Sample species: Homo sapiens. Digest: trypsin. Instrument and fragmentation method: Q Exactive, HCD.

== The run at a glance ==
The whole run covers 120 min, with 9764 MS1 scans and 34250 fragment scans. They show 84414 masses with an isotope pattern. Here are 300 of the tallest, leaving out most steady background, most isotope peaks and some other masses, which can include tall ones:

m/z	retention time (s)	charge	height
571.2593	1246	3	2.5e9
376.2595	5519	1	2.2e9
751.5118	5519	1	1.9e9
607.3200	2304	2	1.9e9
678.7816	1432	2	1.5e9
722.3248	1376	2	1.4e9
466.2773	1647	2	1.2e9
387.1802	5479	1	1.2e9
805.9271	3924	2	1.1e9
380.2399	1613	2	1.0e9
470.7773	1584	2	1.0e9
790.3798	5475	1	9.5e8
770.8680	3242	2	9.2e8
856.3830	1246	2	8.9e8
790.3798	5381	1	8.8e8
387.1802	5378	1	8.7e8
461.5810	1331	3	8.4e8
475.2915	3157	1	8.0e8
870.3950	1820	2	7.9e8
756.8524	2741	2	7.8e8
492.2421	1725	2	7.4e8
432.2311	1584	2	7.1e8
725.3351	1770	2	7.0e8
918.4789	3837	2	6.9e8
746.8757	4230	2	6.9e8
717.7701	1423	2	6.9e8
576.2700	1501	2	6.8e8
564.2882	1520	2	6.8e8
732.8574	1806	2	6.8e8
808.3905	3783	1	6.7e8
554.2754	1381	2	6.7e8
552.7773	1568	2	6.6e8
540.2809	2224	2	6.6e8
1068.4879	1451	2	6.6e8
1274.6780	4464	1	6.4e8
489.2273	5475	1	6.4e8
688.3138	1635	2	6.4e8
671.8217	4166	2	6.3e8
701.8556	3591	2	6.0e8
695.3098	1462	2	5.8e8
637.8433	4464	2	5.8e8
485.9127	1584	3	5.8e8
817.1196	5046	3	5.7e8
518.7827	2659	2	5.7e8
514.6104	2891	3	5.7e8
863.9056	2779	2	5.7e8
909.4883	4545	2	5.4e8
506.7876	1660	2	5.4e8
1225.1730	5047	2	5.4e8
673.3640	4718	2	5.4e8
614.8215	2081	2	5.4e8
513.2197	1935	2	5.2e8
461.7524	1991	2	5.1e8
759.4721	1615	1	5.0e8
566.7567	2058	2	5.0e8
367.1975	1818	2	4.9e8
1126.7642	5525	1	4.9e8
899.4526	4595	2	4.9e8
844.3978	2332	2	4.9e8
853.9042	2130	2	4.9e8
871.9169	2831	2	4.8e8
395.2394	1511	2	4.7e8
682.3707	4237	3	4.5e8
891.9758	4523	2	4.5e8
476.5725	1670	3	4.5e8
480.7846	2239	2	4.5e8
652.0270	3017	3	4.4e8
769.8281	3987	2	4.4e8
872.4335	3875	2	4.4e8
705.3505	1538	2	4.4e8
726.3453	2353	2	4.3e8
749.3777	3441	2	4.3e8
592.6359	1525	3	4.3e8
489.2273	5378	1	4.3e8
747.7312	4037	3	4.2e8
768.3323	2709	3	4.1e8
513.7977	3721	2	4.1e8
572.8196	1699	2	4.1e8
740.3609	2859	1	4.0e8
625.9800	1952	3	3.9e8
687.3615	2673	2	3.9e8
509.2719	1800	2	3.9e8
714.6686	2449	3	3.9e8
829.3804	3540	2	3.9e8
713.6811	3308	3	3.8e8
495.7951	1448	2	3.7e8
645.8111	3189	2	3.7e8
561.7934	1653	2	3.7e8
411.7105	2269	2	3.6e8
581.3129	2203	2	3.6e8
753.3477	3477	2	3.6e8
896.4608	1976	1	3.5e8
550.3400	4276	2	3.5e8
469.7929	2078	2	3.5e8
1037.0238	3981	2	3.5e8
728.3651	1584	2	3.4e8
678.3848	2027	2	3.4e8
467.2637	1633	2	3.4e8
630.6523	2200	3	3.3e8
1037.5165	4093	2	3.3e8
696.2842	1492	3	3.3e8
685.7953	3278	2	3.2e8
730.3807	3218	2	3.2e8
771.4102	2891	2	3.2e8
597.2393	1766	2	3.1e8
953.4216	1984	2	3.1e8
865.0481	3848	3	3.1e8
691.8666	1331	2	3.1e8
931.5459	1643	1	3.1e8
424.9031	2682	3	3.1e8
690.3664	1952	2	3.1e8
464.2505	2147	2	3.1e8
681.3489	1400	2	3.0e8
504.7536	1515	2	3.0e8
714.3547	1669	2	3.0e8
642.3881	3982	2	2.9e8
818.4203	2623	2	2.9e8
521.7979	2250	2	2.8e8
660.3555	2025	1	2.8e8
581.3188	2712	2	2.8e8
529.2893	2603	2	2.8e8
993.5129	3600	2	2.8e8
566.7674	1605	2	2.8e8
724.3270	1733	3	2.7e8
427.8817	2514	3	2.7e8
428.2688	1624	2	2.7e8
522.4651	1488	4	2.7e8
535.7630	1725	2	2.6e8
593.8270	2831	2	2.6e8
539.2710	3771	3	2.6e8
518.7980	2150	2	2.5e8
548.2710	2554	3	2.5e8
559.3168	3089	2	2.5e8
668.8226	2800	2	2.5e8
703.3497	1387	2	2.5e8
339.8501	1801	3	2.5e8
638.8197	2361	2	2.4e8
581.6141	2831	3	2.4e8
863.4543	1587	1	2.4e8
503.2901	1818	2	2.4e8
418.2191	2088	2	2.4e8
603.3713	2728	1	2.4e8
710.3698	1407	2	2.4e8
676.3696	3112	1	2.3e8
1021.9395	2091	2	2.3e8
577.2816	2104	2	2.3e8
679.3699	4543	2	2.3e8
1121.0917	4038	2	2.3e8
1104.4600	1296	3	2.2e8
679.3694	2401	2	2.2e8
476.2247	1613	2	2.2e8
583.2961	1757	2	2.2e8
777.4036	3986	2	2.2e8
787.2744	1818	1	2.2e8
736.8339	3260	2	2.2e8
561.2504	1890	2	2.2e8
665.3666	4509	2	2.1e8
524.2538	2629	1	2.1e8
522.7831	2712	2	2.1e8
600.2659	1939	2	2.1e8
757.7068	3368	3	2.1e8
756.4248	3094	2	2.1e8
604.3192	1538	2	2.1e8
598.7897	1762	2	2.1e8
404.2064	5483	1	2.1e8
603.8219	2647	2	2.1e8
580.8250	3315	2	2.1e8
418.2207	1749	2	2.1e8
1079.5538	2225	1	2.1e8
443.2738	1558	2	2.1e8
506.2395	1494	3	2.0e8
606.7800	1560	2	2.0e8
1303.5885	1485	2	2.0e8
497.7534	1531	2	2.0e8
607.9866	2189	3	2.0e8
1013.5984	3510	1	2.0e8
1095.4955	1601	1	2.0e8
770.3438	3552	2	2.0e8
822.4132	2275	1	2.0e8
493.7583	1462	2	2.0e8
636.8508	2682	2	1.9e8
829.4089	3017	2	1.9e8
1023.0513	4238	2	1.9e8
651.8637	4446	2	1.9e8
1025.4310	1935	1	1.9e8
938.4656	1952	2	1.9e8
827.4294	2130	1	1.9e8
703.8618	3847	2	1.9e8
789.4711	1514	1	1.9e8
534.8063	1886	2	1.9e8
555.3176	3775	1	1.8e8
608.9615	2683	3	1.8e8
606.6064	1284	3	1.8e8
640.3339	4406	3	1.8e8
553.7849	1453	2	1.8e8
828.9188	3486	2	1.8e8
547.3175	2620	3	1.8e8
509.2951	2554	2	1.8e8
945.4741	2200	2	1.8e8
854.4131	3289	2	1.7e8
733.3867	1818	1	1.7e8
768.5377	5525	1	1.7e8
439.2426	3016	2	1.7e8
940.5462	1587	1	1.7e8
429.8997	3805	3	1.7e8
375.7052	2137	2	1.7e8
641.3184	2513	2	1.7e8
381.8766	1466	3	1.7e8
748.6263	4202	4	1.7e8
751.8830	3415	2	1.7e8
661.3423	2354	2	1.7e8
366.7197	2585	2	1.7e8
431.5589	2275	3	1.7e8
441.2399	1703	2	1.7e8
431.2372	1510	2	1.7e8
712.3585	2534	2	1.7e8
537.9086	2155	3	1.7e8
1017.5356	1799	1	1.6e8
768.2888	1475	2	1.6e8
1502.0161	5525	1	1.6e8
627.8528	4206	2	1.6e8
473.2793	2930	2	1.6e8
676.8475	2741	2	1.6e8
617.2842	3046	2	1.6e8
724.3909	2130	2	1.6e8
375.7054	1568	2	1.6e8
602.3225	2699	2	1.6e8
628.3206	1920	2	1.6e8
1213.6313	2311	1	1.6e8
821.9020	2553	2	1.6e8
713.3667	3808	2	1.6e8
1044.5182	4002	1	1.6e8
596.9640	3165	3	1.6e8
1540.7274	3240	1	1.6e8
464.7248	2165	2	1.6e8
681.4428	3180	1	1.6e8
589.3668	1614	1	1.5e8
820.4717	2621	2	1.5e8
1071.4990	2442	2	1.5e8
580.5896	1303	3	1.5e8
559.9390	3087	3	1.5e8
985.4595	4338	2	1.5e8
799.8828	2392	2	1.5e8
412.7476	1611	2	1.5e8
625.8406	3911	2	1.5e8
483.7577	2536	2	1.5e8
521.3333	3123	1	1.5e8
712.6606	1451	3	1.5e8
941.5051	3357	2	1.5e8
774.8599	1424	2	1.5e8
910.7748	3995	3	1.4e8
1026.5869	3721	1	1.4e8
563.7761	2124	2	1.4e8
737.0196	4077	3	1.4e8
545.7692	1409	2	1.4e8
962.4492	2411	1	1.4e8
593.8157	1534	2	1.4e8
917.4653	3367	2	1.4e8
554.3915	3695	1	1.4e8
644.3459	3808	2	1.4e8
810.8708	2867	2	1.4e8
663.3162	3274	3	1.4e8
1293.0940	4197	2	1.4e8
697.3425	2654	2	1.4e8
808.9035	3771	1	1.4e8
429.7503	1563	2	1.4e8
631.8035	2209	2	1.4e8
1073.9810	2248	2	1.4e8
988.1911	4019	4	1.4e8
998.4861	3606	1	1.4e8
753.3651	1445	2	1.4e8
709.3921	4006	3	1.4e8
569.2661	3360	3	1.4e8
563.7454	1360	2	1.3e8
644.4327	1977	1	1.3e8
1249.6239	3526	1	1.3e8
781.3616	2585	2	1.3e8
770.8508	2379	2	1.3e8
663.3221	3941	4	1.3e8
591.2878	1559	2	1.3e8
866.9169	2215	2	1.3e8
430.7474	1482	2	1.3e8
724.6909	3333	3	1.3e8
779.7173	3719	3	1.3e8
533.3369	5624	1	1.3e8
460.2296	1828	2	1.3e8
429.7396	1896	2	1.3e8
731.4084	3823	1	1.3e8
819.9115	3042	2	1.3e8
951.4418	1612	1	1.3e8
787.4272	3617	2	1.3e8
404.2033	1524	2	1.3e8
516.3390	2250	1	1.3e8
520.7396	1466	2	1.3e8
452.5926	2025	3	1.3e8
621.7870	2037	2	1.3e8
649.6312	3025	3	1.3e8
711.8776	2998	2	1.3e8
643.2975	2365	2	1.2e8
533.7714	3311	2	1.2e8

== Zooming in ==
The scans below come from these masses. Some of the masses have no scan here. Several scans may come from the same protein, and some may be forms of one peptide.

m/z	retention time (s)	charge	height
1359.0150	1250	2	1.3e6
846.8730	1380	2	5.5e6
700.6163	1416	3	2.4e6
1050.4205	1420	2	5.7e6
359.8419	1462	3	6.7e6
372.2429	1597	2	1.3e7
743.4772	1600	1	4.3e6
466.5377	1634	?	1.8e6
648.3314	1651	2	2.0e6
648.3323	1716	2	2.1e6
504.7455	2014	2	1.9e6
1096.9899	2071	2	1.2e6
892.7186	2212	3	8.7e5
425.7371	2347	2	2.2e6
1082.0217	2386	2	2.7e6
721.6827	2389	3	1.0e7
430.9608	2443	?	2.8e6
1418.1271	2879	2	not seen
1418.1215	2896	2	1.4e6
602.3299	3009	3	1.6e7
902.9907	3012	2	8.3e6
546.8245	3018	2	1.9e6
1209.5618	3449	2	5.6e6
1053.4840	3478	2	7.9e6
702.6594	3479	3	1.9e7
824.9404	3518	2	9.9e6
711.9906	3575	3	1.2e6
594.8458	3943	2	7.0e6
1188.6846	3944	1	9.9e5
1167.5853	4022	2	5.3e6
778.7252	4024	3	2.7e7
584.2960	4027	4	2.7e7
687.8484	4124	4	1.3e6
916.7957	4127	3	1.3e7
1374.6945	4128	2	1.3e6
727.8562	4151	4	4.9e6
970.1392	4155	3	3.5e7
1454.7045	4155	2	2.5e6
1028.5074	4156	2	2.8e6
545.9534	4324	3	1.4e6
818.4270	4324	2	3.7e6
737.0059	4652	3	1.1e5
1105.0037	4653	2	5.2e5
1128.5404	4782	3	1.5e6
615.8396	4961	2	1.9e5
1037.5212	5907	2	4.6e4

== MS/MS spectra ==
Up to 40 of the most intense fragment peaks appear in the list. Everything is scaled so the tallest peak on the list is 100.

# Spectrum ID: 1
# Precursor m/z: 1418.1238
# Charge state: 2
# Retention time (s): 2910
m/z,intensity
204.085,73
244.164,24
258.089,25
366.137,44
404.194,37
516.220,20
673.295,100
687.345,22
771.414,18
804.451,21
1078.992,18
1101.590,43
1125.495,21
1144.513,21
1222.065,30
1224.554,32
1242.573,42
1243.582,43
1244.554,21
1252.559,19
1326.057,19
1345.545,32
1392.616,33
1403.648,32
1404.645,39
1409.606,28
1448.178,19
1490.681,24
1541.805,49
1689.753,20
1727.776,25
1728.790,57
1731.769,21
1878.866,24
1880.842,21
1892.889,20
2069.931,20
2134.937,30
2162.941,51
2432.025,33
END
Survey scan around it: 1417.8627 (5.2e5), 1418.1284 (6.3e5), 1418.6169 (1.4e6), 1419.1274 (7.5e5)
Plausible peptides:
1) ALAFGNSWQEETRPGC[+57.0215]GATEPGDC[+57.0215]PK, probability 0.60
From: IgGFc-binding protein (FCGBP, Q9Y6R7), if the peptide is right
Assignments: 244.164: y2, 404.194: y3, 516.220: internal NSWQ, 673.295: y6, 1326.057: y24^2, 1345.545: y13, 1409.606: precursor-NH3^2, 1490.681: b13, 2134.937: a20, 2162.941: b20, 2432.025: b23

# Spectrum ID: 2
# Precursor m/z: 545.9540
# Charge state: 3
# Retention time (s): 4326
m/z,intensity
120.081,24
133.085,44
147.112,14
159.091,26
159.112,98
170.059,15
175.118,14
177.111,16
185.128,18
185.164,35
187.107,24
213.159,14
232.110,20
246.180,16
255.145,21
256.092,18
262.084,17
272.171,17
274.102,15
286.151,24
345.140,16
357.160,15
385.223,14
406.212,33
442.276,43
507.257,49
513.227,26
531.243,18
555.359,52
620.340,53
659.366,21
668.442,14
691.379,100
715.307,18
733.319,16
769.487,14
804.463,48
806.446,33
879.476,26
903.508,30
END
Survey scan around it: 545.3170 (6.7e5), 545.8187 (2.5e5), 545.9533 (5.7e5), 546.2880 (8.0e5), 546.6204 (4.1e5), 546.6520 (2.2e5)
Plausible peptides:
1) SVDTGAMAVLALTC[+57.0215]VK, probability 0.99
From: Transcobalamin-1 (TCN1, P20061)
Assignments: 147.112: y1, 159.112: a2, 185.128: internal LA, 185.164: internal VL-CO, 187.107: b2, 213.159: internal VL, 246.180: y2, 256.092: internal DTG-H2O, 262.084: internal TC[+57.0215], 274.102: internal DTG, 345.140: internal DTGA, 406.212: y3, 507.257: y4, 513.227: b6-H2O, 531.243: b6, 620.340: y5, 691.379: y6, 715.307: b8-H2O, 733.319: b8, 804.463: y7

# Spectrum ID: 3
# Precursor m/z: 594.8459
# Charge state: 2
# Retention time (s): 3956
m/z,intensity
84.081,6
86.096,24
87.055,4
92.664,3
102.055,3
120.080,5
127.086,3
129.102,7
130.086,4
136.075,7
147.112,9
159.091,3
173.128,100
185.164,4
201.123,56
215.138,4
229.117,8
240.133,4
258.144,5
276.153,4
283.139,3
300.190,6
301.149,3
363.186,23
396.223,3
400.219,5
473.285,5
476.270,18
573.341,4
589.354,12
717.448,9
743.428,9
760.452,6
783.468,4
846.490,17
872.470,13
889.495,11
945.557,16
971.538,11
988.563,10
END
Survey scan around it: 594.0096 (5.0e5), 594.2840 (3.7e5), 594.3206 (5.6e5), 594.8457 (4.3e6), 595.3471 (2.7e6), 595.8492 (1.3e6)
Plausible peptides:
1) SLVEK[+43.0058]ILSEK, probability 0.90
From: Transcobalamin-1 (TCN1, P20061)
Assignments: 84.081: K-NH3 immonium, 86.096: L/I immonium, 102.055: E immonium, 129.102: y1-H2O, 130.086: y1-NH3, 147.112: y1, 173.128: a2, 201.123: b2, 229.117: internal VE, 258.144: y2-H2O, 276.153: y2, 283.139: internal EK[+43.0058]-H2O, 300.190: b3, 301.149: internal EK[+43.0058], 363.186: y3, 400.219: internal VEK[+43.0058], 476.270: y4, 589.354: y5, 743.428: y6-NH3, 760.452: y6, 872.470: y7-NH3, 889.495: y7, 971.538: y8-NH3, 988.563: y8

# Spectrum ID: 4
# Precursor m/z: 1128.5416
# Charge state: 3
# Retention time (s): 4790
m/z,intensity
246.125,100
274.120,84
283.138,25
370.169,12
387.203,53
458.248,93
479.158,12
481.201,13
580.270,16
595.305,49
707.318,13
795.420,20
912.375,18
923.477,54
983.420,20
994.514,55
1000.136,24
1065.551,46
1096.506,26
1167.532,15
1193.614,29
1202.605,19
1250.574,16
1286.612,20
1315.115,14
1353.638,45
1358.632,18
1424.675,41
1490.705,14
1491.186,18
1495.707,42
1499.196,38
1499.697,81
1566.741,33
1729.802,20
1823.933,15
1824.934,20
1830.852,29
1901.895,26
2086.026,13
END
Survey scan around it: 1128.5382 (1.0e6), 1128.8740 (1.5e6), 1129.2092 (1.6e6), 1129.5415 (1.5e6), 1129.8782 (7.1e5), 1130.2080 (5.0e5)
Plausible peptides:
1) C[+57.0215]LLPGQSGPLC[+57.0215]DALATYAAAC[+57.0215]QAAGATVHPWR, probability 0.99
From: IgGFc-binding protein (FCGBP, Q9Y6R7)
Assignments: 246.125: a2, 274.120: b2, 283.138: internal PGQ, 370.169: internal PGQS, 387.203: b3, 458.248: y3, 595.305: y4, 795.420: y6, 923.477: y8, 994.514: y9, 1065.551: y10, 1193.614: y11, 1353.638: y12, 1424.675: y13, 1495.707: y14, 1499.196: y29^2, 1499.697: y29^2 iso1, 1566.741: y15, 1729.802: y16, 1830.852: y17, 1901.895: y18, 2086.026: y20

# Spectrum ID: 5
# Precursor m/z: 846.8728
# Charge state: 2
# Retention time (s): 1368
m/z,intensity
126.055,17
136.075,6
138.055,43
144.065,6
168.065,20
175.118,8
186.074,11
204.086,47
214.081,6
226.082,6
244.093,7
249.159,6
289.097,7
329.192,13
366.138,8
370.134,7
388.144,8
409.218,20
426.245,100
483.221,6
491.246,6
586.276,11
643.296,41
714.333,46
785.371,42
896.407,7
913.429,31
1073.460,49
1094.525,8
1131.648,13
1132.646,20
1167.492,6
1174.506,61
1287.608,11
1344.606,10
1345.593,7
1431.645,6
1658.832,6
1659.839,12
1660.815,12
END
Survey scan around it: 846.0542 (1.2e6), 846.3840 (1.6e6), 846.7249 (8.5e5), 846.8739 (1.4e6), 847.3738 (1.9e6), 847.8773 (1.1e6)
Plausible peptides:
1) SSSSGLTC[+57.0215]QAAGC[+57.0215]PPGR, probability 0.99
From: IgGFc-binding protein (FCGBP, Q9Y6R7)
Assignments: 175.118: y1, 244.093: b3-H2O, 289.097: internal C[+57.0215]Q, 329.192: y3, 388.144: b5-H2O, 409.218: y4-NH3, 426.245: y4, 586.276: y5, 643.296: y6, 714.333: y7, 785.371: y8, 896.407: y9-NH3, 913.429: y9, 1073.460: y10, 1174.506: y11, 1344.606: y13, 1431.645: y14

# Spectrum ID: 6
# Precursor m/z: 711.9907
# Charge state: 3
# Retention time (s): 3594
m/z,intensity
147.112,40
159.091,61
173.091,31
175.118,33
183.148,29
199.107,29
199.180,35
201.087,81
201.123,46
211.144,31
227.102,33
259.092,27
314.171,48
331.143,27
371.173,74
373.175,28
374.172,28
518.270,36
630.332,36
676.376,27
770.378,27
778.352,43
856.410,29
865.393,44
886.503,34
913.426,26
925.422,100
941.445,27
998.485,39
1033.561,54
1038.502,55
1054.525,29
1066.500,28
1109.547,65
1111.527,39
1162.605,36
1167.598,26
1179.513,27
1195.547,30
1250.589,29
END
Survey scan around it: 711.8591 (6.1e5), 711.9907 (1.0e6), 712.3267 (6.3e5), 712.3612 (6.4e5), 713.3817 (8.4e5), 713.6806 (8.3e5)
Plausible peptides:
1) EEFC[+57.0215]GLLSSPTGPLS[+27.9949]SC[+57.0215]HK, probability 0.20
2) EEFC[+57.0215]GLLSSPTGPLSS[+27.9949]C[+57.0215]HK, probability 0.20
The doubt is over which residue is modified.
From: IgGFc-binding protein (FCGBP, Q9Y6R7), if the peptide is right
Assignments for the leading candidate: 147.112: y1, 259.092: b2, 371.173: y6-H2O^2, 856.410: y7, 913.426: y8, 1111.527: y10

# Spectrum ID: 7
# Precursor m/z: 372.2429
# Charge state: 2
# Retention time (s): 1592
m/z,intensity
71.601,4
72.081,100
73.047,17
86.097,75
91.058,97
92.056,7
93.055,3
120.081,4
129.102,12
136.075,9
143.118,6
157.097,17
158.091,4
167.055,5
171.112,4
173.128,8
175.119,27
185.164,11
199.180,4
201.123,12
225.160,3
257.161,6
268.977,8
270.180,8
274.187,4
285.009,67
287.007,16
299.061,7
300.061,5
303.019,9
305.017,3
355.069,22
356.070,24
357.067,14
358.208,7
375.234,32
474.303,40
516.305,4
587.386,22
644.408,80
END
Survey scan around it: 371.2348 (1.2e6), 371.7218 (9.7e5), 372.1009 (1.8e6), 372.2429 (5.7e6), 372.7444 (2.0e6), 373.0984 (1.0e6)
Plausible peptides:
1) VGLVTVR, probability 0.99
From: IgGFc-binding protein (FCGBP, Q9Y6R7)
Assignments: 72.081: V immonium, 86.097: L/I immonium, 129.102: a2, 143.118: internal GL-CO, 157.097: b2, 158.091: y1-NH3, 171.112: internal GL, 173.128: internal VT-CO, 175.119: y1, 201.123: internal VT, 257.161: y2-NH3, 270.180: b3, 274.187: y2, 358.208: y3-NH3, 375.234: y3, 474.303: y4, 587.386: y5, 644.408: y6

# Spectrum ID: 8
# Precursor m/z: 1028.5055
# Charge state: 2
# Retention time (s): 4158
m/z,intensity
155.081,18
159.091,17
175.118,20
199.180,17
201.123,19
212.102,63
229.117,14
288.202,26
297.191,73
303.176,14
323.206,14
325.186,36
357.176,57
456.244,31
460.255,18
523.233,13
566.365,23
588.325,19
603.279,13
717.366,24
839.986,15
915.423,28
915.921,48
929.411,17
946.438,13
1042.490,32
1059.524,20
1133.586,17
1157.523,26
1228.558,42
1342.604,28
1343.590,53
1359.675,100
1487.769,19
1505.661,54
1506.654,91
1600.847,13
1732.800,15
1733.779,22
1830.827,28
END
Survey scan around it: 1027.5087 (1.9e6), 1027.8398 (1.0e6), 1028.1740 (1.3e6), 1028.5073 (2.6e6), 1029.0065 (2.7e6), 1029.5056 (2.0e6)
Plausible peptides: none found

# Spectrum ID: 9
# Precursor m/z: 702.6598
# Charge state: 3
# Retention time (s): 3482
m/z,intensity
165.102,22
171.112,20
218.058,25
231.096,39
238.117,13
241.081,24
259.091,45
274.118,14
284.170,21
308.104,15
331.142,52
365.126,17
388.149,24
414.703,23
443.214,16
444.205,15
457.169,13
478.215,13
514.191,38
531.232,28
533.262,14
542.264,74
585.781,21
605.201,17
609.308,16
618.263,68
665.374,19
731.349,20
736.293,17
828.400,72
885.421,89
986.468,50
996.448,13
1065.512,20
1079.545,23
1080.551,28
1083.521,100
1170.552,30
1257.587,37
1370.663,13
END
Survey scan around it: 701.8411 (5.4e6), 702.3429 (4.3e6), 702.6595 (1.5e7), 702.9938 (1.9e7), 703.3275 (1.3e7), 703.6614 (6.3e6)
Plausible peptides:
1) EEFC[+57.0215]GLLSSPTGPLSSC[+57.0215]HK, probability 0.99
From: IgGFc-binding protein (FCGBP, Q9Y6R7)
Assignments: 171.112: internal GL, 218.058: internal C[+57.0215]G, 231.096: a2, 241.081: b2-H2O, 259.091: b2, 284.170: y2, 308.104: internal FC[+57.0215], 331.142: internal C[+57.0215]GL, 365.126: internal FC[+57.0215]G, 388.149: b3-H2O, 414.703: y7^2, 443.214: y8^2, 444.205: y3, 531.232: y4, 533.262: y10-H2O^2, 542.264: y10^2, 585.781: y11^2, 605.201: b5-H2O, 618.263: y5, 731.349: y6, 736.293: b6, 828.400: y7, 885.421: y8, 986.468: y9, 1065.512: y10-H2O, 1083.521: y10, 1170.552: y11, 1257.587: y12, 1370.663: y13

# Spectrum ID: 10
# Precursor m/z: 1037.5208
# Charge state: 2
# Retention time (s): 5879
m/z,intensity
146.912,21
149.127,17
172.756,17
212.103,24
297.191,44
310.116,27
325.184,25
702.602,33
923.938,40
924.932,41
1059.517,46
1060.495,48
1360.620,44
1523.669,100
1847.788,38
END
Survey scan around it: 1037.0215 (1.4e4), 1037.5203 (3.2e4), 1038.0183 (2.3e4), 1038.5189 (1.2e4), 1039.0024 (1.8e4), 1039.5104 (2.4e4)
Plausible peptides:
1) IIPGGIYN[+0.9840]ADLNDEWVQR, probability 0.35
2) IIPGGIYNADLN[+0.9840]DEWVQR, probability 0.15
3) IIPGGIYNADLNDEWVQ[+0.9840]R, probability 0.05
The doubt is over which residue is modified.
From: Cystatin-SN (CST1, P01037), if the peptide is right
Assignments for the leading candidate: 212.103: internal PGG, 1059.517: y8, 1360.620: y11, 1523.669: y12

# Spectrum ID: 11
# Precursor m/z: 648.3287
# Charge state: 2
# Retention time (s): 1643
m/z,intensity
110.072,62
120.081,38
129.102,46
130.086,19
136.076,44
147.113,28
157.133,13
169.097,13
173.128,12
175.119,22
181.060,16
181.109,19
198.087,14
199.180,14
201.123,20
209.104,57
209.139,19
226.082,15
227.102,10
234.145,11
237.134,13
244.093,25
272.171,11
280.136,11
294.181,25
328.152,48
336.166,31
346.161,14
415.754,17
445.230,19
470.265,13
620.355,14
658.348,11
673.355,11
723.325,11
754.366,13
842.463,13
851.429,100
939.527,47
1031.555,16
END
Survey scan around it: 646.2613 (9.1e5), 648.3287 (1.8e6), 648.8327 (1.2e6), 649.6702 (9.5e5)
Plausible peptides:
1) HAHVPPESFFK, probability 0.99
From: IgGFc-binding protein (FCGBP, Q9Y6R7)
Assignments: 110.072: H immonium, 120.081: F immonium, 129.102: y1-H2O, 130.086: y1-NH3, 147.113: y1, 181.109: a2, 209.104: b2, 209.139: internal HV-CO, 227.102: internal PE, 237.134: internal HV, 294.181: y2, 328.152: b3-H2O, 346.161: b3, 445.230: b4, 851.429: y7

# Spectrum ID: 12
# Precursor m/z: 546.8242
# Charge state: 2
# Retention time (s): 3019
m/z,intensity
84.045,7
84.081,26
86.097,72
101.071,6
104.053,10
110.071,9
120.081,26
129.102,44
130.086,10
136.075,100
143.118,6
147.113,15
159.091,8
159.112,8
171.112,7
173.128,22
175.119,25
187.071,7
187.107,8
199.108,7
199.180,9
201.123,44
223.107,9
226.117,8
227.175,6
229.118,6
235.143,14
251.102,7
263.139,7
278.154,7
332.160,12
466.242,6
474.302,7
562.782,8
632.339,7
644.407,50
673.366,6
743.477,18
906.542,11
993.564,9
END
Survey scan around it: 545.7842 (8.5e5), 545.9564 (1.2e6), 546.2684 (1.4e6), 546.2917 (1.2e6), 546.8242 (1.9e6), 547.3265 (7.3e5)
Against scan 7, the neutral mass is about 349.16 Da heavier. The peaks in common include scan 7's y1, y4 and y6.
Plausible peptides:
1) VSYVGLVTVR, probability 0.99
From: IgGFc-binding protein (FCGBP, Q9Y6R7)
Assignments: 86.097: L/I immonium, 136.075: Y immonium, 143.118: internal GL-CO, 159.112: a2, 171.112: internal GL, 173.128: internal VT-CO, 175.119: y1, 187.107: b2, 201.123: internal VT, 223.107: internal SY-CO, 235.143: internal YV-CO, 251.102: internal SY, 263.139: internal YV, 332.160: b3-H2O, 474.302: y4, 644.407: y6, 743.477: y7, 906.542: y8, 993.564: y9

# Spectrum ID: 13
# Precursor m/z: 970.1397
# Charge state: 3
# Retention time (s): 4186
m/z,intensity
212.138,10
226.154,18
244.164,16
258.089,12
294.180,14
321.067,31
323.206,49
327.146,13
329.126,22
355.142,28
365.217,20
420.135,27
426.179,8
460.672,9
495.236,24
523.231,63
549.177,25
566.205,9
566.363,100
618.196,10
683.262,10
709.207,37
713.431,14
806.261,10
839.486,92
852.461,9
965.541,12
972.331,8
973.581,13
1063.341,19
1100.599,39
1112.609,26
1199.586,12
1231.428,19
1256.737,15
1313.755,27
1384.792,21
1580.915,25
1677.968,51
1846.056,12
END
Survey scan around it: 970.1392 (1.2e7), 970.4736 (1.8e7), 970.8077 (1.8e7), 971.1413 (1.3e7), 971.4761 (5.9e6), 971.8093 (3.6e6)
Plausible peptides:
1) C[+57.0215]C[+57.0215]VEC[+57.0215]PPC[+57.0215]PAPPVAGPSVFLFPPKPK, probability 0.99
From: Immunoglobulin heavy constant gamma 2 (IGHG2, P01859)
Assignments: 226.154: y2-H2O, 244.164: y2, 258.089: internal C[+57.0215]P, 294.180: internal PPV, 321.067: b2, 323.206: internal PPK, 329.126: internal C[+57.0215]PA, 355.142: internal C[+57.0215]PP, 365.217: internal APPV, 420.135: b3, 426.179: internal PC[+57.0215]PA, 523.231: internal PPC[+57.0215]PA, 549.177: b4, 566.363: y5, 709.207: b5, 713.431: y6, 806.261: b6, 839.486: y16^2, 973.581: y8, 1063.341: b8, 1100.599: y21^2, 1231.428: b10, 1256.737: y11, 1313.755: y12, 1384.792: y13, 1580.915: y15, 1677.968: y16, 1846.056: y18

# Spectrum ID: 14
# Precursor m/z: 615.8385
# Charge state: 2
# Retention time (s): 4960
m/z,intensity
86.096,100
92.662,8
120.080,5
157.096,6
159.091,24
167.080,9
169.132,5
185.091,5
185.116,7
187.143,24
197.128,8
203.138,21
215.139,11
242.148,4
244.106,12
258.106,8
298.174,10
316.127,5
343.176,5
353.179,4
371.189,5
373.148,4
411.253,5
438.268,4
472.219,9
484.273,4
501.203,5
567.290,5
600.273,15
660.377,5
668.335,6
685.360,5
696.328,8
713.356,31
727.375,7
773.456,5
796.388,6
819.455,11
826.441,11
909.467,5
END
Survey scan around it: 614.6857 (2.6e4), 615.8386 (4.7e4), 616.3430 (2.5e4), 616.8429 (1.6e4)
Plausible peptides:
1) VGWEQLLTTIA, probability 0.99
From: Alpha-actinin-4 (ACTN4, O43707) (or a close relative)
Assignments: 86.096: L/I immonium, 157.096: b2, 159.091: W immonium, 187.143: internal LT-CO, 197.128: internal LT-H2O, 203.138: y2, 215.139: internal LT, 242.148: internal QL, 244.106: internal GW, 258.106: internal EQ, 316.127: internal WE, 343.176: b3, 353.179: internal EQL-H2O, 371.189: internal EQL, 373.148: internal GWE, 472.219: b4, 484.273: internal EQLL, 501.203: internal GWEQ, 600.273: b5, 685.360: a6, 696.328: b6-NH3, 713.356: b6, 826.441: b7, 909.467: b8-H2O

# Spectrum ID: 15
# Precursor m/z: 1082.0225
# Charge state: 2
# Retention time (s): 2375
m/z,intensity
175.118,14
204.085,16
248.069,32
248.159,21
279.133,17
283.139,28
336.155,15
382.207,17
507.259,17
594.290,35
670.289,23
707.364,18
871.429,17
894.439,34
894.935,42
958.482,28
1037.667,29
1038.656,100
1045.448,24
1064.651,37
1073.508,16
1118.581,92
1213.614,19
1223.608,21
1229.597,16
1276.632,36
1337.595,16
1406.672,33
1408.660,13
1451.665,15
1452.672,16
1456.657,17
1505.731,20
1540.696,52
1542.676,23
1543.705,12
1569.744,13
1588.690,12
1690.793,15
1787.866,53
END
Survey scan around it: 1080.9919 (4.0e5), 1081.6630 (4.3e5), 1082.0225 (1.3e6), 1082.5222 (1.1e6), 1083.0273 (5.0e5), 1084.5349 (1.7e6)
Plausible peptides:
1) SC[+57.0215]KPGQVC[+57.0215]QPSGGILSC[+57.0215]VTK, probability 0.99
From: IgGFc-binding protein (FCGBP, Q9Y6R7)
Assignments: 248.069: b2, 248.159: y2, 283.139: internal PGQ, 382.207: internal PGQV, 507.259: y4, 594.290: y5, 670.289: internal PGQVC[+57.0215]Q, 707.364: y6, 894.439: y17^2, 894.935: y17^2 iso1, 958.482: y18^2, 1045.448: b9, 1073.508: precursor-NH3^2, 1118.581: y11, 1229.597: y12-NH3, 1406.672: y13, 1456.657: b14, 1505.731: y14, 1569.744: b15, 1690.793: y16, 1787.866: y17

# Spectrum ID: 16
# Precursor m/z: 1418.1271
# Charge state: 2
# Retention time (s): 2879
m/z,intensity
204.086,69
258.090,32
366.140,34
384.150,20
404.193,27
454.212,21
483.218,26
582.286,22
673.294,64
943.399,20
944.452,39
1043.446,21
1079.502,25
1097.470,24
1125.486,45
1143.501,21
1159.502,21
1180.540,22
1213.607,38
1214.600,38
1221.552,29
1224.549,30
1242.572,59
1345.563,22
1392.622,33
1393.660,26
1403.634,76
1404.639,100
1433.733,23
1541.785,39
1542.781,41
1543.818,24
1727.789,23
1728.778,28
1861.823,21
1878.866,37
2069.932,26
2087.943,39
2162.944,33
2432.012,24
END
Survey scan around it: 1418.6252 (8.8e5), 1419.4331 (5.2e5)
Plausible peptides:
1) ALAFGNSWQEETRPGC[+57.0215]GATEPGDC[+57.0215]PK, probability 0.60
From: IgGFc-binding protein (FCGBP, Q9Y6R7), if the peptide is right
Assignments: 404.193: y3, 673.294: y6, 1345.563: y13, 1861.823: b17, 2162.944: b20, 2432.012: b23

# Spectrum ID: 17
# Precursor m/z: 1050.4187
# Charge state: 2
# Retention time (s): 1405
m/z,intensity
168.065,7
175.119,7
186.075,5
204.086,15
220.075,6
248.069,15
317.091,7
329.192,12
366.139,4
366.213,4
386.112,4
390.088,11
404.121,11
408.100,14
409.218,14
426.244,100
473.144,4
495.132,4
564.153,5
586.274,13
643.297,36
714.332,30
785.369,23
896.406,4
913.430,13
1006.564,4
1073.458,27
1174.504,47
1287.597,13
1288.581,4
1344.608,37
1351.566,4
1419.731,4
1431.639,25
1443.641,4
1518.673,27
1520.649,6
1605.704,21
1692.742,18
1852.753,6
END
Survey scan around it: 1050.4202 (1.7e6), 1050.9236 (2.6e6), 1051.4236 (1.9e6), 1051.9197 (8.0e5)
Compared with scan 5, this peptide measures about 407.09 Da heavier. The peaks in common include that scan's y6, y7, y8, y9, y10, y11, y13 and y14.
Plausible peptides:
1) C[+57.0215]SC[+57.0215]SSSSGLTC[+57.0215]QAAGC[+57.0215]PPGR, probability 0.99
From: IgGFc-binding protein (FCGBP, Q9Y6R7)
Assignments: 175.119: y1, 220.075: a2, 248.069: b2, 329.192: y3, 390.088: b3-H2O, 408.100: b3, 409.218: y4-NH3, 426.244: y4, 495.132: b4, 564.153: b5-H2O, 586.274: y5, 643.297: y6, 714.332: y7, 785.369: y8, 896.406: y9-NH3, 913.430: y9, 1073.458: y10, 1174.504: y11, 1287.597: y12, 1344.608: y13, 1431.639: y14, 1518.673: y15, 1605.704: y16, 1692.742: y17, 1852.753: y18

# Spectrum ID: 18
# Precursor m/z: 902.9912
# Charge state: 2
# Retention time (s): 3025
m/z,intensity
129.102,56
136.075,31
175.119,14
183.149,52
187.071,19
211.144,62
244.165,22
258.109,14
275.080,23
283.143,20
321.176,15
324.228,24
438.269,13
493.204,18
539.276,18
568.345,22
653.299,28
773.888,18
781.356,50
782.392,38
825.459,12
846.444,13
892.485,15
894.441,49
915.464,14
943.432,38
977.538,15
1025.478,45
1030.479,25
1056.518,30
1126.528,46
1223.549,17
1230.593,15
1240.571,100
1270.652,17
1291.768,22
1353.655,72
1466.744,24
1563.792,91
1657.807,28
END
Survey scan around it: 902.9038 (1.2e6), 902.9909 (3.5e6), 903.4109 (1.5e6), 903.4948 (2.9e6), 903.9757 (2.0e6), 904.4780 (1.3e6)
Plausible peptides:
1) LKPLLNTMIQSNYNR, probability 0.99
From: Transcobalamin-1 (TCN1, P20061)
Assignments: 136.075: Y immonium, 175.119: y1, 183.149: internal PL-CO, 211.144: internal PL, 324.228: internal PLL, 438.269: internal PLLN, 493.204: internal QSNY, 653.299: y5, 773.888: y13-NH3^2, 781.356: y6, 782.392: y13^2, 846.444: y14^2, 894.441: y7, 1025.478: y8, 1126.528: y9, 1223.549: y10-NH3, 1240.571: y10, 1353.655: y11, 1466.744: y12, 1563.792: y13

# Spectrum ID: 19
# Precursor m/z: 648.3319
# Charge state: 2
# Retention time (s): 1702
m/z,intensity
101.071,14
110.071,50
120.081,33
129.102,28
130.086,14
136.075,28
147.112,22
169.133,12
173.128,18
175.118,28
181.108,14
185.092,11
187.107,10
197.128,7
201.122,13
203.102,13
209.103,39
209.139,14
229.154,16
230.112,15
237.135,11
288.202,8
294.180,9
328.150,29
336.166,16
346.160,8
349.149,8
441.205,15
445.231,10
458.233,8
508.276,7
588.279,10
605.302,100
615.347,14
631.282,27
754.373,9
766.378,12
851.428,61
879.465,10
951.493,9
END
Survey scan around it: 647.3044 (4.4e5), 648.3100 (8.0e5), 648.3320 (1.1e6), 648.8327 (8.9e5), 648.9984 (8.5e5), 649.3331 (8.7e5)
Same precursor as scan 11. Shared peaks include scan 11's b2, b3, b4, y1, y2 and y7.
Plausible peptides:
1) HAHVPPESFFK, probability 0.99
From: IgGFc-binding protein (FCGBP, Q9Y6R7)
Assignments: 110.071: H immonium, 120.081: F immonium, 129.102: y1-H2O, 130.086: y1-NH3, 147.112: y1, 181.108: a2, 209.103: b2, 294.180: y2, 328.150: b3-H2O, 346.160: b3, 445.231: b4, 754.373: y6, 851.428: y7

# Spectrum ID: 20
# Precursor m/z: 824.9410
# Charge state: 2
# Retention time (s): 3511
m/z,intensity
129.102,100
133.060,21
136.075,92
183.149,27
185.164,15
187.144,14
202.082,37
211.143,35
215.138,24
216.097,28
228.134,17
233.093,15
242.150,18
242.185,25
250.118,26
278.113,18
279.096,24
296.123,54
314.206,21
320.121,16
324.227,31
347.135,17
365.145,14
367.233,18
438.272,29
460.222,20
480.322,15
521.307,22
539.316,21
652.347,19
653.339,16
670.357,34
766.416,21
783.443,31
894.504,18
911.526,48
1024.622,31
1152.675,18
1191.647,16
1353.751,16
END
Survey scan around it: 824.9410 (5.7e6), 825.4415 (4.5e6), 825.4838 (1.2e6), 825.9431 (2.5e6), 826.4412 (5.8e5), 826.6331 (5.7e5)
Plausible peptides:
1) LKPLLNTMIQSNYN, probability 0.90
From: Transcobalamin-1 (TCN1, P20061)
Assignments: 133.060: y1, 136.075: Y immonium, 242.185: b2, 278.113: y2-H2O, 279.096: y2-NH3, 296.123: y2, 324.227: internal PLL, 347.135: internal NTM, 365.145: internal SNY, 438.272: internal PLLN, 460.222: internal LNTM, 539.316: internal PLLNT, 670.357: internal PLLNTM, 894.504: b8-NH3, 911.526: b8, 1024.622: b9, 1152.675: b10, 1353.751: b12

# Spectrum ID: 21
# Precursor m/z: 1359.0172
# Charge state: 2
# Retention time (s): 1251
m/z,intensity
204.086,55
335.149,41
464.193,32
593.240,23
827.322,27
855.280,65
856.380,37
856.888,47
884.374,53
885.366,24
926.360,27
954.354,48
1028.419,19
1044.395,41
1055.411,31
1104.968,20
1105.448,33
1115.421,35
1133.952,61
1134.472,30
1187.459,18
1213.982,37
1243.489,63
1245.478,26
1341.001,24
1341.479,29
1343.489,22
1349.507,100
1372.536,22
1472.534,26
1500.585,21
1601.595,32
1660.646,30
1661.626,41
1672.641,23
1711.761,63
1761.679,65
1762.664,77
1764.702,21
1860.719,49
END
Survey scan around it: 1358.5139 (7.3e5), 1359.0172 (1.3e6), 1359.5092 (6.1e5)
Plausible peptides:
1) C[+57.0215]EC[+57.0215]GPGGHVTC[+57.0215]QEGAAC[+57.0215]GPHEEC[+57.0215]R as its M+2 isotope, probability 0.99
From: IgGFc-binding protein (FCGBP, Q9Y6R7)
Assignments: 335.149: y2, 464.193: y3, 593.240: y4, 827.322: b16-H2O^2, 855.280: b8, 884.374: y7, 926.360: a9, 954.354: b9, 1044.395: y8, 1055.411: b10, 1104.968: y20^2, 1115.421: y9, 1243.489: y11, 1343.489: b12, 1349.507: precursor-NH3^2, 1372.536: y12, 1472.534: b13, 1500.585: y13, 1660.646: y14, 1761.679: y15, 1860.719: y16

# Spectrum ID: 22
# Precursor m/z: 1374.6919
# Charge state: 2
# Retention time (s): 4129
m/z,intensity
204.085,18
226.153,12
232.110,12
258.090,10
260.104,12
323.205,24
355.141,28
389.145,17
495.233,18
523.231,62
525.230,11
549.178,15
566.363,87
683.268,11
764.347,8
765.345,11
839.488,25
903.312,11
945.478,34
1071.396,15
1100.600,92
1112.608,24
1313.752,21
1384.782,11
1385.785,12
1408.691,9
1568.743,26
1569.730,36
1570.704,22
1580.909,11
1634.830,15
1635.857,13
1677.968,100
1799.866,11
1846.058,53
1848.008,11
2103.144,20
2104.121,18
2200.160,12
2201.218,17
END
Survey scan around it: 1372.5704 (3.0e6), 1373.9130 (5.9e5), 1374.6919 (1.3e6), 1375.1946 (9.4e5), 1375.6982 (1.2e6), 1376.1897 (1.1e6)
Compared with scan 13, this peptide measures about 160.03 Da lighter. Recurring here: that scan's y5, y12, y13, y15, y16, y16^2, y18 and y21^2. Shifted by that mass: scan 13's b3 to 260.104 (b2 here), b4 to 389.145 (b3 here), b5 to 549.178 (b4 here), b8 to 903.312 (b7 here), b10 to 1071.396 (b9 here).
Plausible peptides:
1) C[+57.0215]VEC[+57.0215]PPC[+57.0215]PAPPVAGPSVFLFPPKPK, probability 0.90
From: Immunoglobulin heavy constant gamma 2 (IGHG2, P01859)
Assignments: 226.153: y2-H2O, 232.110: a2, 258.090: internal C[+57.0215]P, 260.104: b2, 323.205: internal PPK, 355.141: internal C[+57.0215]PP, 389.145: b3, 523.231: internal PPC[+57.0215]PA, 549.178: b4, 566.363: y5, 839.488: y16^2, 903.312: b7, 1071.396: b9, 1100.600: y21^2, 1313.752: y12, 1384.782: y13, 1385.785: y13 iso1, 1580.909: y15, 1677.968: y16, 1846.058: y18, 2103.144: y20, 2200.160: y21

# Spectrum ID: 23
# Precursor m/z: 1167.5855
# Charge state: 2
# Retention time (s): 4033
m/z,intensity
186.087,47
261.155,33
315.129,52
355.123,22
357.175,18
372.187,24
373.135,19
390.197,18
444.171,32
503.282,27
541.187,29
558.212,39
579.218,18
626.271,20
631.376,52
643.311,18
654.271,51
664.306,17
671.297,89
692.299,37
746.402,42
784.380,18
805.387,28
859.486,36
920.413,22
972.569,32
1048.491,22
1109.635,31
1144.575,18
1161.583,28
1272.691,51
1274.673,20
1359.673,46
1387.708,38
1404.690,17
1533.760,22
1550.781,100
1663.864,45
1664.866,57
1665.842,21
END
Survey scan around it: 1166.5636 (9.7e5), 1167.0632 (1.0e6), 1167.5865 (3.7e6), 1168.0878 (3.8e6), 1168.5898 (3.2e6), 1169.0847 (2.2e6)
Plausible peptides:
1) NAEENLIYDYHLIDKLENK, probability 0.99
From: Transcobalamin-1 (TCN1, P20061)
Assignments: 186.087: b2, 261.155: y2, 315.129: b3, 355.123: internal EEN-H2O, 357.175: internal ENL, 372.187: y3-H2O, 373.135: internal EEN, 390.197: y3, 444.171: b4, 503.282: y4, 541.187: b5-NH3, 558.212: b5, 579.218: internal YDYH, 631.376: y5, 654.271: b6-NH3, 671.297: b6, 746.402: y6, 784.380: b7, 859.486: y7, 972.569: y8, 1109.635: y9, 1272.691: y10, 1387.708: y11, 1533.760: y12-NH3, 1550.781: y12, 1663.864: y13, 1664.866: y13 iso1

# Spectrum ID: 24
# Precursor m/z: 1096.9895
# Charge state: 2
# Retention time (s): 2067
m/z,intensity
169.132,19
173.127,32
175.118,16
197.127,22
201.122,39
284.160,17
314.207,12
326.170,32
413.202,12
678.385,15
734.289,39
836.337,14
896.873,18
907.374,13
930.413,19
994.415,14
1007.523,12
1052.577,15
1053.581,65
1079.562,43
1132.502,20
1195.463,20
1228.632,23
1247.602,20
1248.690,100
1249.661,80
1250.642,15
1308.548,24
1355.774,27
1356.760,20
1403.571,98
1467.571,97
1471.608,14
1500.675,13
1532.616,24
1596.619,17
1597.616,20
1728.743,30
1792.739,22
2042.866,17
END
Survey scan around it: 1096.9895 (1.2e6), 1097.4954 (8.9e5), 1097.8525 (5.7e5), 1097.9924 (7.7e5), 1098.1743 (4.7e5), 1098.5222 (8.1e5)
Plausible peptides:
1) TVLSPVEPSC[+57.0215]EGM[+15.9949]QC[+57.0215]AAGQR, probability 0.90
From: IgGFc-binding protein (FCGBP, Q9Y6R7)
Assignments: 173.127: a2, 175.118: y1, 201.122: b2, 284.160: internal SPV, 314.207: b3, 326.170: internal PVE, 413.202: internal SPVE, 734.289: y13^2, 896.873: y16^2, 930.413: y9-CH4SO, 994.415: y9, 1403.571: y13-CH4SO, 1467.571: y13, 1532.616: y14-CH4SO, 1596.619: y14, 1597.616: y14 iso1, 1728.743: y16-CH4SO, 1792.739: y16

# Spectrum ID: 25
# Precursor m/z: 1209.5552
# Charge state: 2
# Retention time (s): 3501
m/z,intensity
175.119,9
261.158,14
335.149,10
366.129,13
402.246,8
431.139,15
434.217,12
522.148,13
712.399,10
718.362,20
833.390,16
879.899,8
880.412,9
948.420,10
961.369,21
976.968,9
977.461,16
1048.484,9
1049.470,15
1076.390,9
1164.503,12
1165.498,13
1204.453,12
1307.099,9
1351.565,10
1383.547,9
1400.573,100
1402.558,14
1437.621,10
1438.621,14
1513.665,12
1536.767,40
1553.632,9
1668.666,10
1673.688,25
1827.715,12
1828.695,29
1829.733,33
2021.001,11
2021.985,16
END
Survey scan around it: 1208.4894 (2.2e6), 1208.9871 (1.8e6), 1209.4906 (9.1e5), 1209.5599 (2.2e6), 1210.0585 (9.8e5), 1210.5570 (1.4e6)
Plausible peptides:
1) FLLSQGVC[+57.0215]IPVQDC[+57.0215]GC[+57.0215]THNGR, probability 0.90
From: IgGFc-binding protein (FCGBP, Q9Y6R7)
Assignments: 175.119: y1, 261.158: b2, 961.369: y8, 1076.390: y9, 1204.453: y10, 1383.547: y12-NH3, 1400.573: y12, 1513.665: y13, 1673.688: y14

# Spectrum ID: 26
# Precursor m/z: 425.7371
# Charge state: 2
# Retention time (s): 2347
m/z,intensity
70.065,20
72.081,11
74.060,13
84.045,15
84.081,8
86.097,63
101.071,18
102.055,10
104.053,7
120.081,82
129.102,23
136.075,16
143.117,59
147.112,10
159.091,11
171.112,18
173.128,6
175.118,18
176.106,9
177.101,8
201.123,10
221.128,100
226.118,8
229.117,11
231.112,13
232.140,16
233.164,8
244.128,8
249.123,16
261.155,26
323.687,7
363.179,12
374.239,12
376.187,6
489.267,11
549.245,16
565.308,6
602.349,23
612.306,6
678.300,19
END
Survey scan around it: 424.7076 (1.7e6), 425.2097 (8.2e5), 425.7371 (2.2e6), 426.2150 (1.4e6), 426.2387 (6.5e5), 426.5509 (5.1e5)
Plausible peptides:
1) TFLDINK, probability 0.99
From: Transcobalamin-1 (TCN1, P20061)
Assignments: 74.060: a1, 84.081: K-NH3 immonium, 86.097: L/I immonium, 120.081: F immonium, 129.102: y1-H2O, 147.112: y1, 201.123: internal LD-CO, 221.128: a2, 229.117: internal LD, 231.112: b2-H2O, 244.128: y2-NH3, 249.123: b2, 261.155: y2, 374.239: y3, 376.187: internal FLD, 489.267: y4, 602.349: y5

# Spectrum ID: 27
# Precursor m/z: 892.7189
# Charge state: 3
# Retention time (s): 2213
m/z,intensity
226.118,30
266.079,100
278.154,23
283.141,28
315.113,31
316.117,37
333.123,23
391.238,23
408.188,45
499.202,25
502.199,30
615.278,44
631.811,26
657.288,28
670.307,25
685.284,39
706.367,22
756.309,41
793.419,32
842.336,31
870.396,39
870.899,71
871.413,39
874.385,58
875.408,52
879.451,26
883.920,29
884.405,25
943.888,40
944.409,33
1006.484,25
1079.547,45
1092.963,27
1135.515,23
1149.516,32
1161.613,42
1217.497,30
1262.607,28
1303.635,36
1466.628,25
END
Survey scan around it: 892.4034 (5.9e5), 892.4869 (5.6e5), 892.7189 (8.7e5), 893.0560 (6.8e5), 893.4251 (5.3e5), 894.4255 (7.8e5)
Plausible peptides:
1) GMVC[+57.0215]QEHSC[+57.0215]KPGQVC[+57.0215]QPSGGILSC[+57.0215], probability 0.85
From: IgGFc-binding protein (FCGBP, Q9Y6R7)
Assignments: 266.079: y2, 283.141: internal PGQ, 670.307: internal PGQVC[+57.0215]Q, 842.336: b7, 874.385: y16^2, 943.888: b16^2, 1092.963: b20^2, 1149.516: b21^2, 1217.497: b10

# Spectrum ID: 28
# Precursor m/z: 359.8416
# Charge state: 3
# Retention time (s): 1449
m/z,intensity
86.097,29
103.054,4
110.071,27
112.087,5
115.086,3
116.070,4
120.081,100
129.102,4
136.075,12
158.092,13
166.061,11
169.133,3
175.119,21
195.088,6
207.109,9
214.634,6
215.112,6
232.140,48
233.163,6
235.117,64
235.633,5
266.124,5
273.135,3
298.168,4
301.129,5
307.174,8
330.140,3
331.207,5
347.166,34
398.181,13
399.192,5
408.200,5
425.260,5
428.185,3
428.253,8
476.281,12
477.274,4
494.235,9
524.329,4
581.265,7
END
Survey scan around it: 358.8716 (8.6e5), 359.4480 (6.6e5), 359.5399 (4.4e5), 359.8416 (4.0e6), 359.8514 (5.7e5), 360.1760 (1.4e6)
Plausible peptides:
1) PHYVSFDGR, probability 0.99
From: IgGFc-binding protein (FCGBP, Q9Y6R7)
Assignments: 110.071: H immonium, 112.087: R-NH3 immonium, 120.081: F immonium, 136.075: Y immonium, 158.092: y1-NH3, 175.119: y1, 215.112: y2-NH3, 232.140: y2, 235.117: b2, 273.135: internal HY-CO, 301.129: internal HY, 330.140: y3-NH3, 347.166: y3, 398.181: b3, 494.235: y4, 581.265: y5

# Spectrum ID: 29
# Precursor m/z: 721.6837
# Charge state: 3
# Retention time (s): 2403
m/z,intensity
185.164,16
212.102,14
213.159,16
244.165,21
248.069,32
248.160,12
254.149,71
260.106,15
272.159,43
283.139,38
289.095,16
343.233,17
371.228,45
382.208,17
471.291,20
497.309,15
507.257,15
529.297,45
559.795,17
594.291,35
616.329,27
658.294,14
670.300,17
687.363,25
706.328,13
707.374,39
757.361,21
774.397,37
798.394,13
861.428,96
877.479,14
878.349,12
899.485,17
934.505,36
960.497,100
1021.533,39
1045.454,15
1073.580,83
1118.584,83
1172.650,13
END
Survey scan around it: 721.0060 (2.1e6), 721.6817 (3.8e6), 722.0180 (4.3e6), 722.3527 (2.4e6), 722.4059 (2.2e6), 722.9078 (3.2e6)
Same neutral mass as scan 15, at another charge and at about the same time. The peaks in common include scan 15's b2, b9, y2, y4, y5, y6 and y11.
Plausible peptides:
1) SC[+57.0215]KPGQVC[+57.0215]QPSGGILSC[+57.0215]VTK, probability 0.99
From: IgGFc-binding protein (FCGBP, Q9Y6R7)
Assignments: 248.069: b2, 248.160: y2, 283.139: internal PGQ, 371.228: internal GILS, 382.208: internal PGQV, 507.257: y4, 559.795: y11^2, 594.291: y5, 658.294: b6, 670.300: internal PGQVC[+57.0215]Q, 707.374: y6, 757.361: b7, 877.479: y8, 934.505: y9, 1021.533: y10, 1045.454: b9, 1118.584: y11

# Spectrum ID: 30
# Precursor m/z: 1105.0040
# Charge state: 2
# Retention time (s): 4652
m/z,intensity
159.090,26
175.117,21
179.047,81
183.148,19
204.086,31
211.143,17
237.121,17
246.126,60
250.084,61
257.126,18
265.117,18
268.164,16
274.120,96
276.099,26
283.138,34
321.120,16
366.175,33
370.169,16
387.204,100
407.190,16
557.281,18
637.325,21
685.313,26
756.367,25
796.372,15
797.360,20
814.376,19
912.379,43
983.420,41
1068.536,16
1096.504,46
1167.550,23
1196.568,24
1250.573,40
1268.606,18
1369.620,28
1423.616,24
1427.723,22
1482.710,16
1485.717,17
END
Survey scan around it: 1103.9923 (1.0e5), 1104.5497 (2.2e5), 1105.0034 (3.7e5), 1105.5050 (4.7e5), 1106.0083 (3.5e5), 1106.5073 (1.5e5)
Plausible peptides:
1) C[+57.0215]LLPGQSGPLC[+57.0215]DALATYAAAC[+57.0215], probability 0.90
From: IgGFc-binding protein (FCGBP, Q9Y6R7)
Assignments: 179.047: y1, 183.148: internal LP-CO, 211.143: internal LP, 237.121: internal TY-CO, 246.126: a2, 250.084: y2, 265.117: internal TY, 268.164: internal LPG, 274.120: b2, 283.138: internal PGQ, 321.120: y3, 370.169: internal PGQS, 387.204: b3, 407.190: internal ATYA, 756.367: b7, 1369.620: b13, 1482.710: b14

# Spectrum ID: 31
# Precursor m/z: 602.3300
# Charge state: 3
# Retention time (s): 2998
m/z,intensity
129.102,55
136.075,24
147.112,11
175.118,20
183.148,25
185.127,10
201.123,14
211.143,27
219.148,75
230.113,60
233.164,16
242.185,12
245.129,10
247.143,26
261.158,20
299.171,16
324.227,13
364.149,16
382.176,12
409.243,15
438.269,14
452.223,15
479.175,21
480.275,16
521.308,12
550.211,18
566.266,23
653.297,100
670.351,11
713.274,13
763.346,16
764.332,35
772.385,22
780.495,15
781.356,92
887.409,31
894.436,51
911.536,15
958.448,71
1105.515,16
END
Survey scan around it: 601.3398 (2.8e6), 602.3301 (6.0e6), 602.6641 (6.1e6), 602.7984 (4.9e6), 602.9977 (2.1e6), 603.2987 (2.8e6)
Same neutral mass as scan 18, in a different charge state and at about the same time. The peaks in common include that scan's y1, y5, y6 and y7.
Plausible peptides:
1) LKPLLNTMIQSNYNR, probability 0.99
From: Transcobalamin-1 (TCN1, P20061)
Assignments: 136.075: Y immonium, 175.118: y1, 242.185: b2, 324.227: internal PLL, 382.176: y6-H2O^2, 438.269: internal PLLN, 452.223: y3, 566.266: y4, 653.297: y5, 763.346: y6-H2O, 764.332: y6-NH3, 780.495: b7, 781.356: y6, 894.436: y7, 911.536: b8

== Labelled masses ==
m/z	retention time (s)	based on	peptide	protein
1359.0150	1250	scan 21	C[+57.0215]EC[+57.0215]GPGGHVTC[+57.0215]QEGAAC[+57.0215]GPHEEC[+57.0215]R as its M+2 isotope	FCGBP
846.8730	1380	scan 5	SSSSGLTC[+57.0215]QAAGC[+57.0215]PPGR	FCGBP
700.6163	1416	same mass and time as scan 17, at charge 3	C[+57.0215]SC[+57.0215]SSSSGLTC[+57.0215]QAAGC[+57.0215]PPGR	FCGBP
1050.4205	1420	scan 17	C[+57.0215]SC[+57.0215]SSSSGLTC[+57.0215]QAAGC[+57.0215]PPGR	FCGBP
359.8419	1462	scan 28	PHYVSFDGR	FCGBP
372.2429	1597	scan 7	VGLVTVR	FCGBP
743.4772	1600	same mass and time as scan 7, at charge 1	VGLVTVR	FCGBP
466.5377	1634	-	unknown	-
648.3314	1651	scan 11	HAHVPPESFFK	FCGBP
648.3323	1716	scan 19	HAHVPPESFFK	FCGBP
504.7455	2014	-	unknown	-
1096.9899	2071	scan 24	TVLSPVEPSC[+57.0215]EGM[+15.9949]QC[+57.0215]AAGQR	FCGBP
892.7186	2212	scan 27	GMVC[+57.0215]QEHSC[+57.0215]KPGQVC[+57.0215]QPSGGILSC[+57.0215]	FCGBP
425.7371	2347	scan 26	TFLDINK	TCN1
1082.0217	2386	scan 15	SC[+57.0215]KPGQVC[+57.0215]QPSGGILSC[+57.0215]VTK	FCGBP
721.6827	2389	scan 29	SC[+57.0215]KPGQVC[+57.0215]QPSGGILSC[+57.0215]VTK	FCGBP
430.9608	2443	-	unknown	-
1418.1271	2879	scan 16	ALAFGNSWQEETRPGC[+57.0215]GATEPGDC[+57.0215]PK (uncertain)	FCGBP, if the peptide is right
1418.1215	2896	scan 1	ALAFGNSWQEETRPGC[+57.0215]GATEPGDC[+57.0215]PK (uncertain)	FCGBP, if the peptide is right
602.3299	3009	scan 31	LKPLLNTMIQSNYNR	TCN1
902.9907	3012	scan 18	LKPLLNTMIQSNYNR	TCN1
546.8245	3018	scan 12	VSYVGLVTVR	FCGBP
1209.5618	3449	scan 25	FLLSQGVC[+57.0215]IPVQDC[+57.0215]GC[+57.0215]THNGR	FCGBP
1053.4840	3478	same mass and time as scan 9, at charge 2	EEFC[+57.0215]GLLSSPTGPLSSC[+57.0215]HK	FCGBP
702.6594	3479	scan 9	EEFC[+57.0215]GLLSSPTGPLSSC[+57.0215]HK	FCGBP
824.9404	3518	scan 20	LKPLLNTMIQSNYN	TCN1
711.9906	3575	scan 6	EEFC[+57.0215]GLLSSPTGPLS[+27.9949]SC[+57.0215]HK (only a guess)	FCGBP, if the peptide is right
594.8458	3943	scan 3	SLVEK[+43.0058]ILSEK	TCN1
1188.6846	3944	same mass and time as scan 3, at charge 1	SLVEK[+43.0058]ILSEK	TCN1
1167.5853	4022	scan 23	NAEENLIYDYHLIDKLENK	TCN1
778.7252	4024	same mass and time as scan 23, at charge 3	NAEENLIYDYHLIDKLENK	TCN1
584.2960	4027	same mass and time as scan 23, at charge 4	NAEENLIYDYHLIDKLENK	TCN1
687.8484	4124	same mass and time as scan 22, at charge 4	C[+57.0215]VEC[+57.0215]PPC[+57.0215]PAPPVAGPSVFLFPPKPK	IGHG2
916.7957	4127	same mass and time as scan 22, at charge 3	C[+57.0215]VEC[+57.0215]PPC[+57.0215]PAPPVAGPSVFLFPPKPK	IGHG2
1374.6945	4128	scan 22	C[+57.0215]VEC[+57.0215]PPC[+57.0215]PAPPVAGPSVFLFPPKPK	IGHG2
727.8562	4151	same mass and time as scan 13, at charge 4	C[+57.0215]C[+57.0215]VEC[+57.0215]PPC[+57.0215]PAPPVAGPSVFLFPPKPK	IGHG2
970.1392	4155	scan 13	C[+57.0215]C[+57.0215]VEC[+57.0215]PPC[+57.0215]PAPPVAGPSVFLFPPKPK	IGHG2
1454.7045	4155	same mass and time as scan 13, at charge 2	C[+57.0215]C[+57.0215]VEC[+57.0215]PPC[+57.0215]PAPPVAGPSVFLFPPKPK	IGHG2
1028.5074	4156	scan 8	unknown	-
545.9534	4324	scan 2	SVDTGAMAVLALTC[+57.0215]VK	TCN1
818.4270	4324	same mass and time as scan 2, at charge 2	SVDTGAMAVLALTC[+57.0215]VK	TCN1
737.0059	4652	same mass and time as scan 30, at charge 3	C[+57.0215]LLPGQSGPLC[+57.0215]DALATYAAAC[+57.0215]	FCGBP
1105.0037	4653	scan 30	C[+57.0215]LLPGQSGPLC[+57.0215]DALATYAAAC[+57.0215]	FCGBP
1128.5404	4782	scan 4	C[+57.0215]LLPGQSGPLC[+57.0215]DALATYAAAC[+57.0215]QAAGATVHPWR	FCGBP
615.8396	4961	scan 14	VGWEQLLTTIA	ACTN4 (or a close relative)
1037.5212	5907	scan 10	IIPGGIYN[+0.9840]ADLNDEWVQR (only a guess)	CST1, if the peptide is right

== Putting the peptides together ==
- Scans 2, 3, 18, 20, 23, 26 and 31: 6 peptides of Transcobalamin-1 (TCN1, P20061). These scans cover residues 36-50, 107-125, 184-199, 223-232 and 298-304 of its 433 residues.
- Scans 4, 5, 7, 9, 11, 12, 15, 17, 19, 21, 24, 25, 27, 28, 29 and 30: 14 peptides of IgGFc-binding protein (FCGBP, Q9Y6R7). These scans cover residues 435-454, 525-534, 870-878, 1096-1127, 1458-1476, 1616-1642, 1893-1903, 4817-4840, 5161-5181 and 5198-5217 of its 5405 residues. Scans 1, 6 and 16 may belong here too.
- Scans 13 and 22: 2 peptides of Immunoglobulin heavy constant gamma 2 (IGHG2, P01859). These scans cover residues 102-127 of its 395 residues.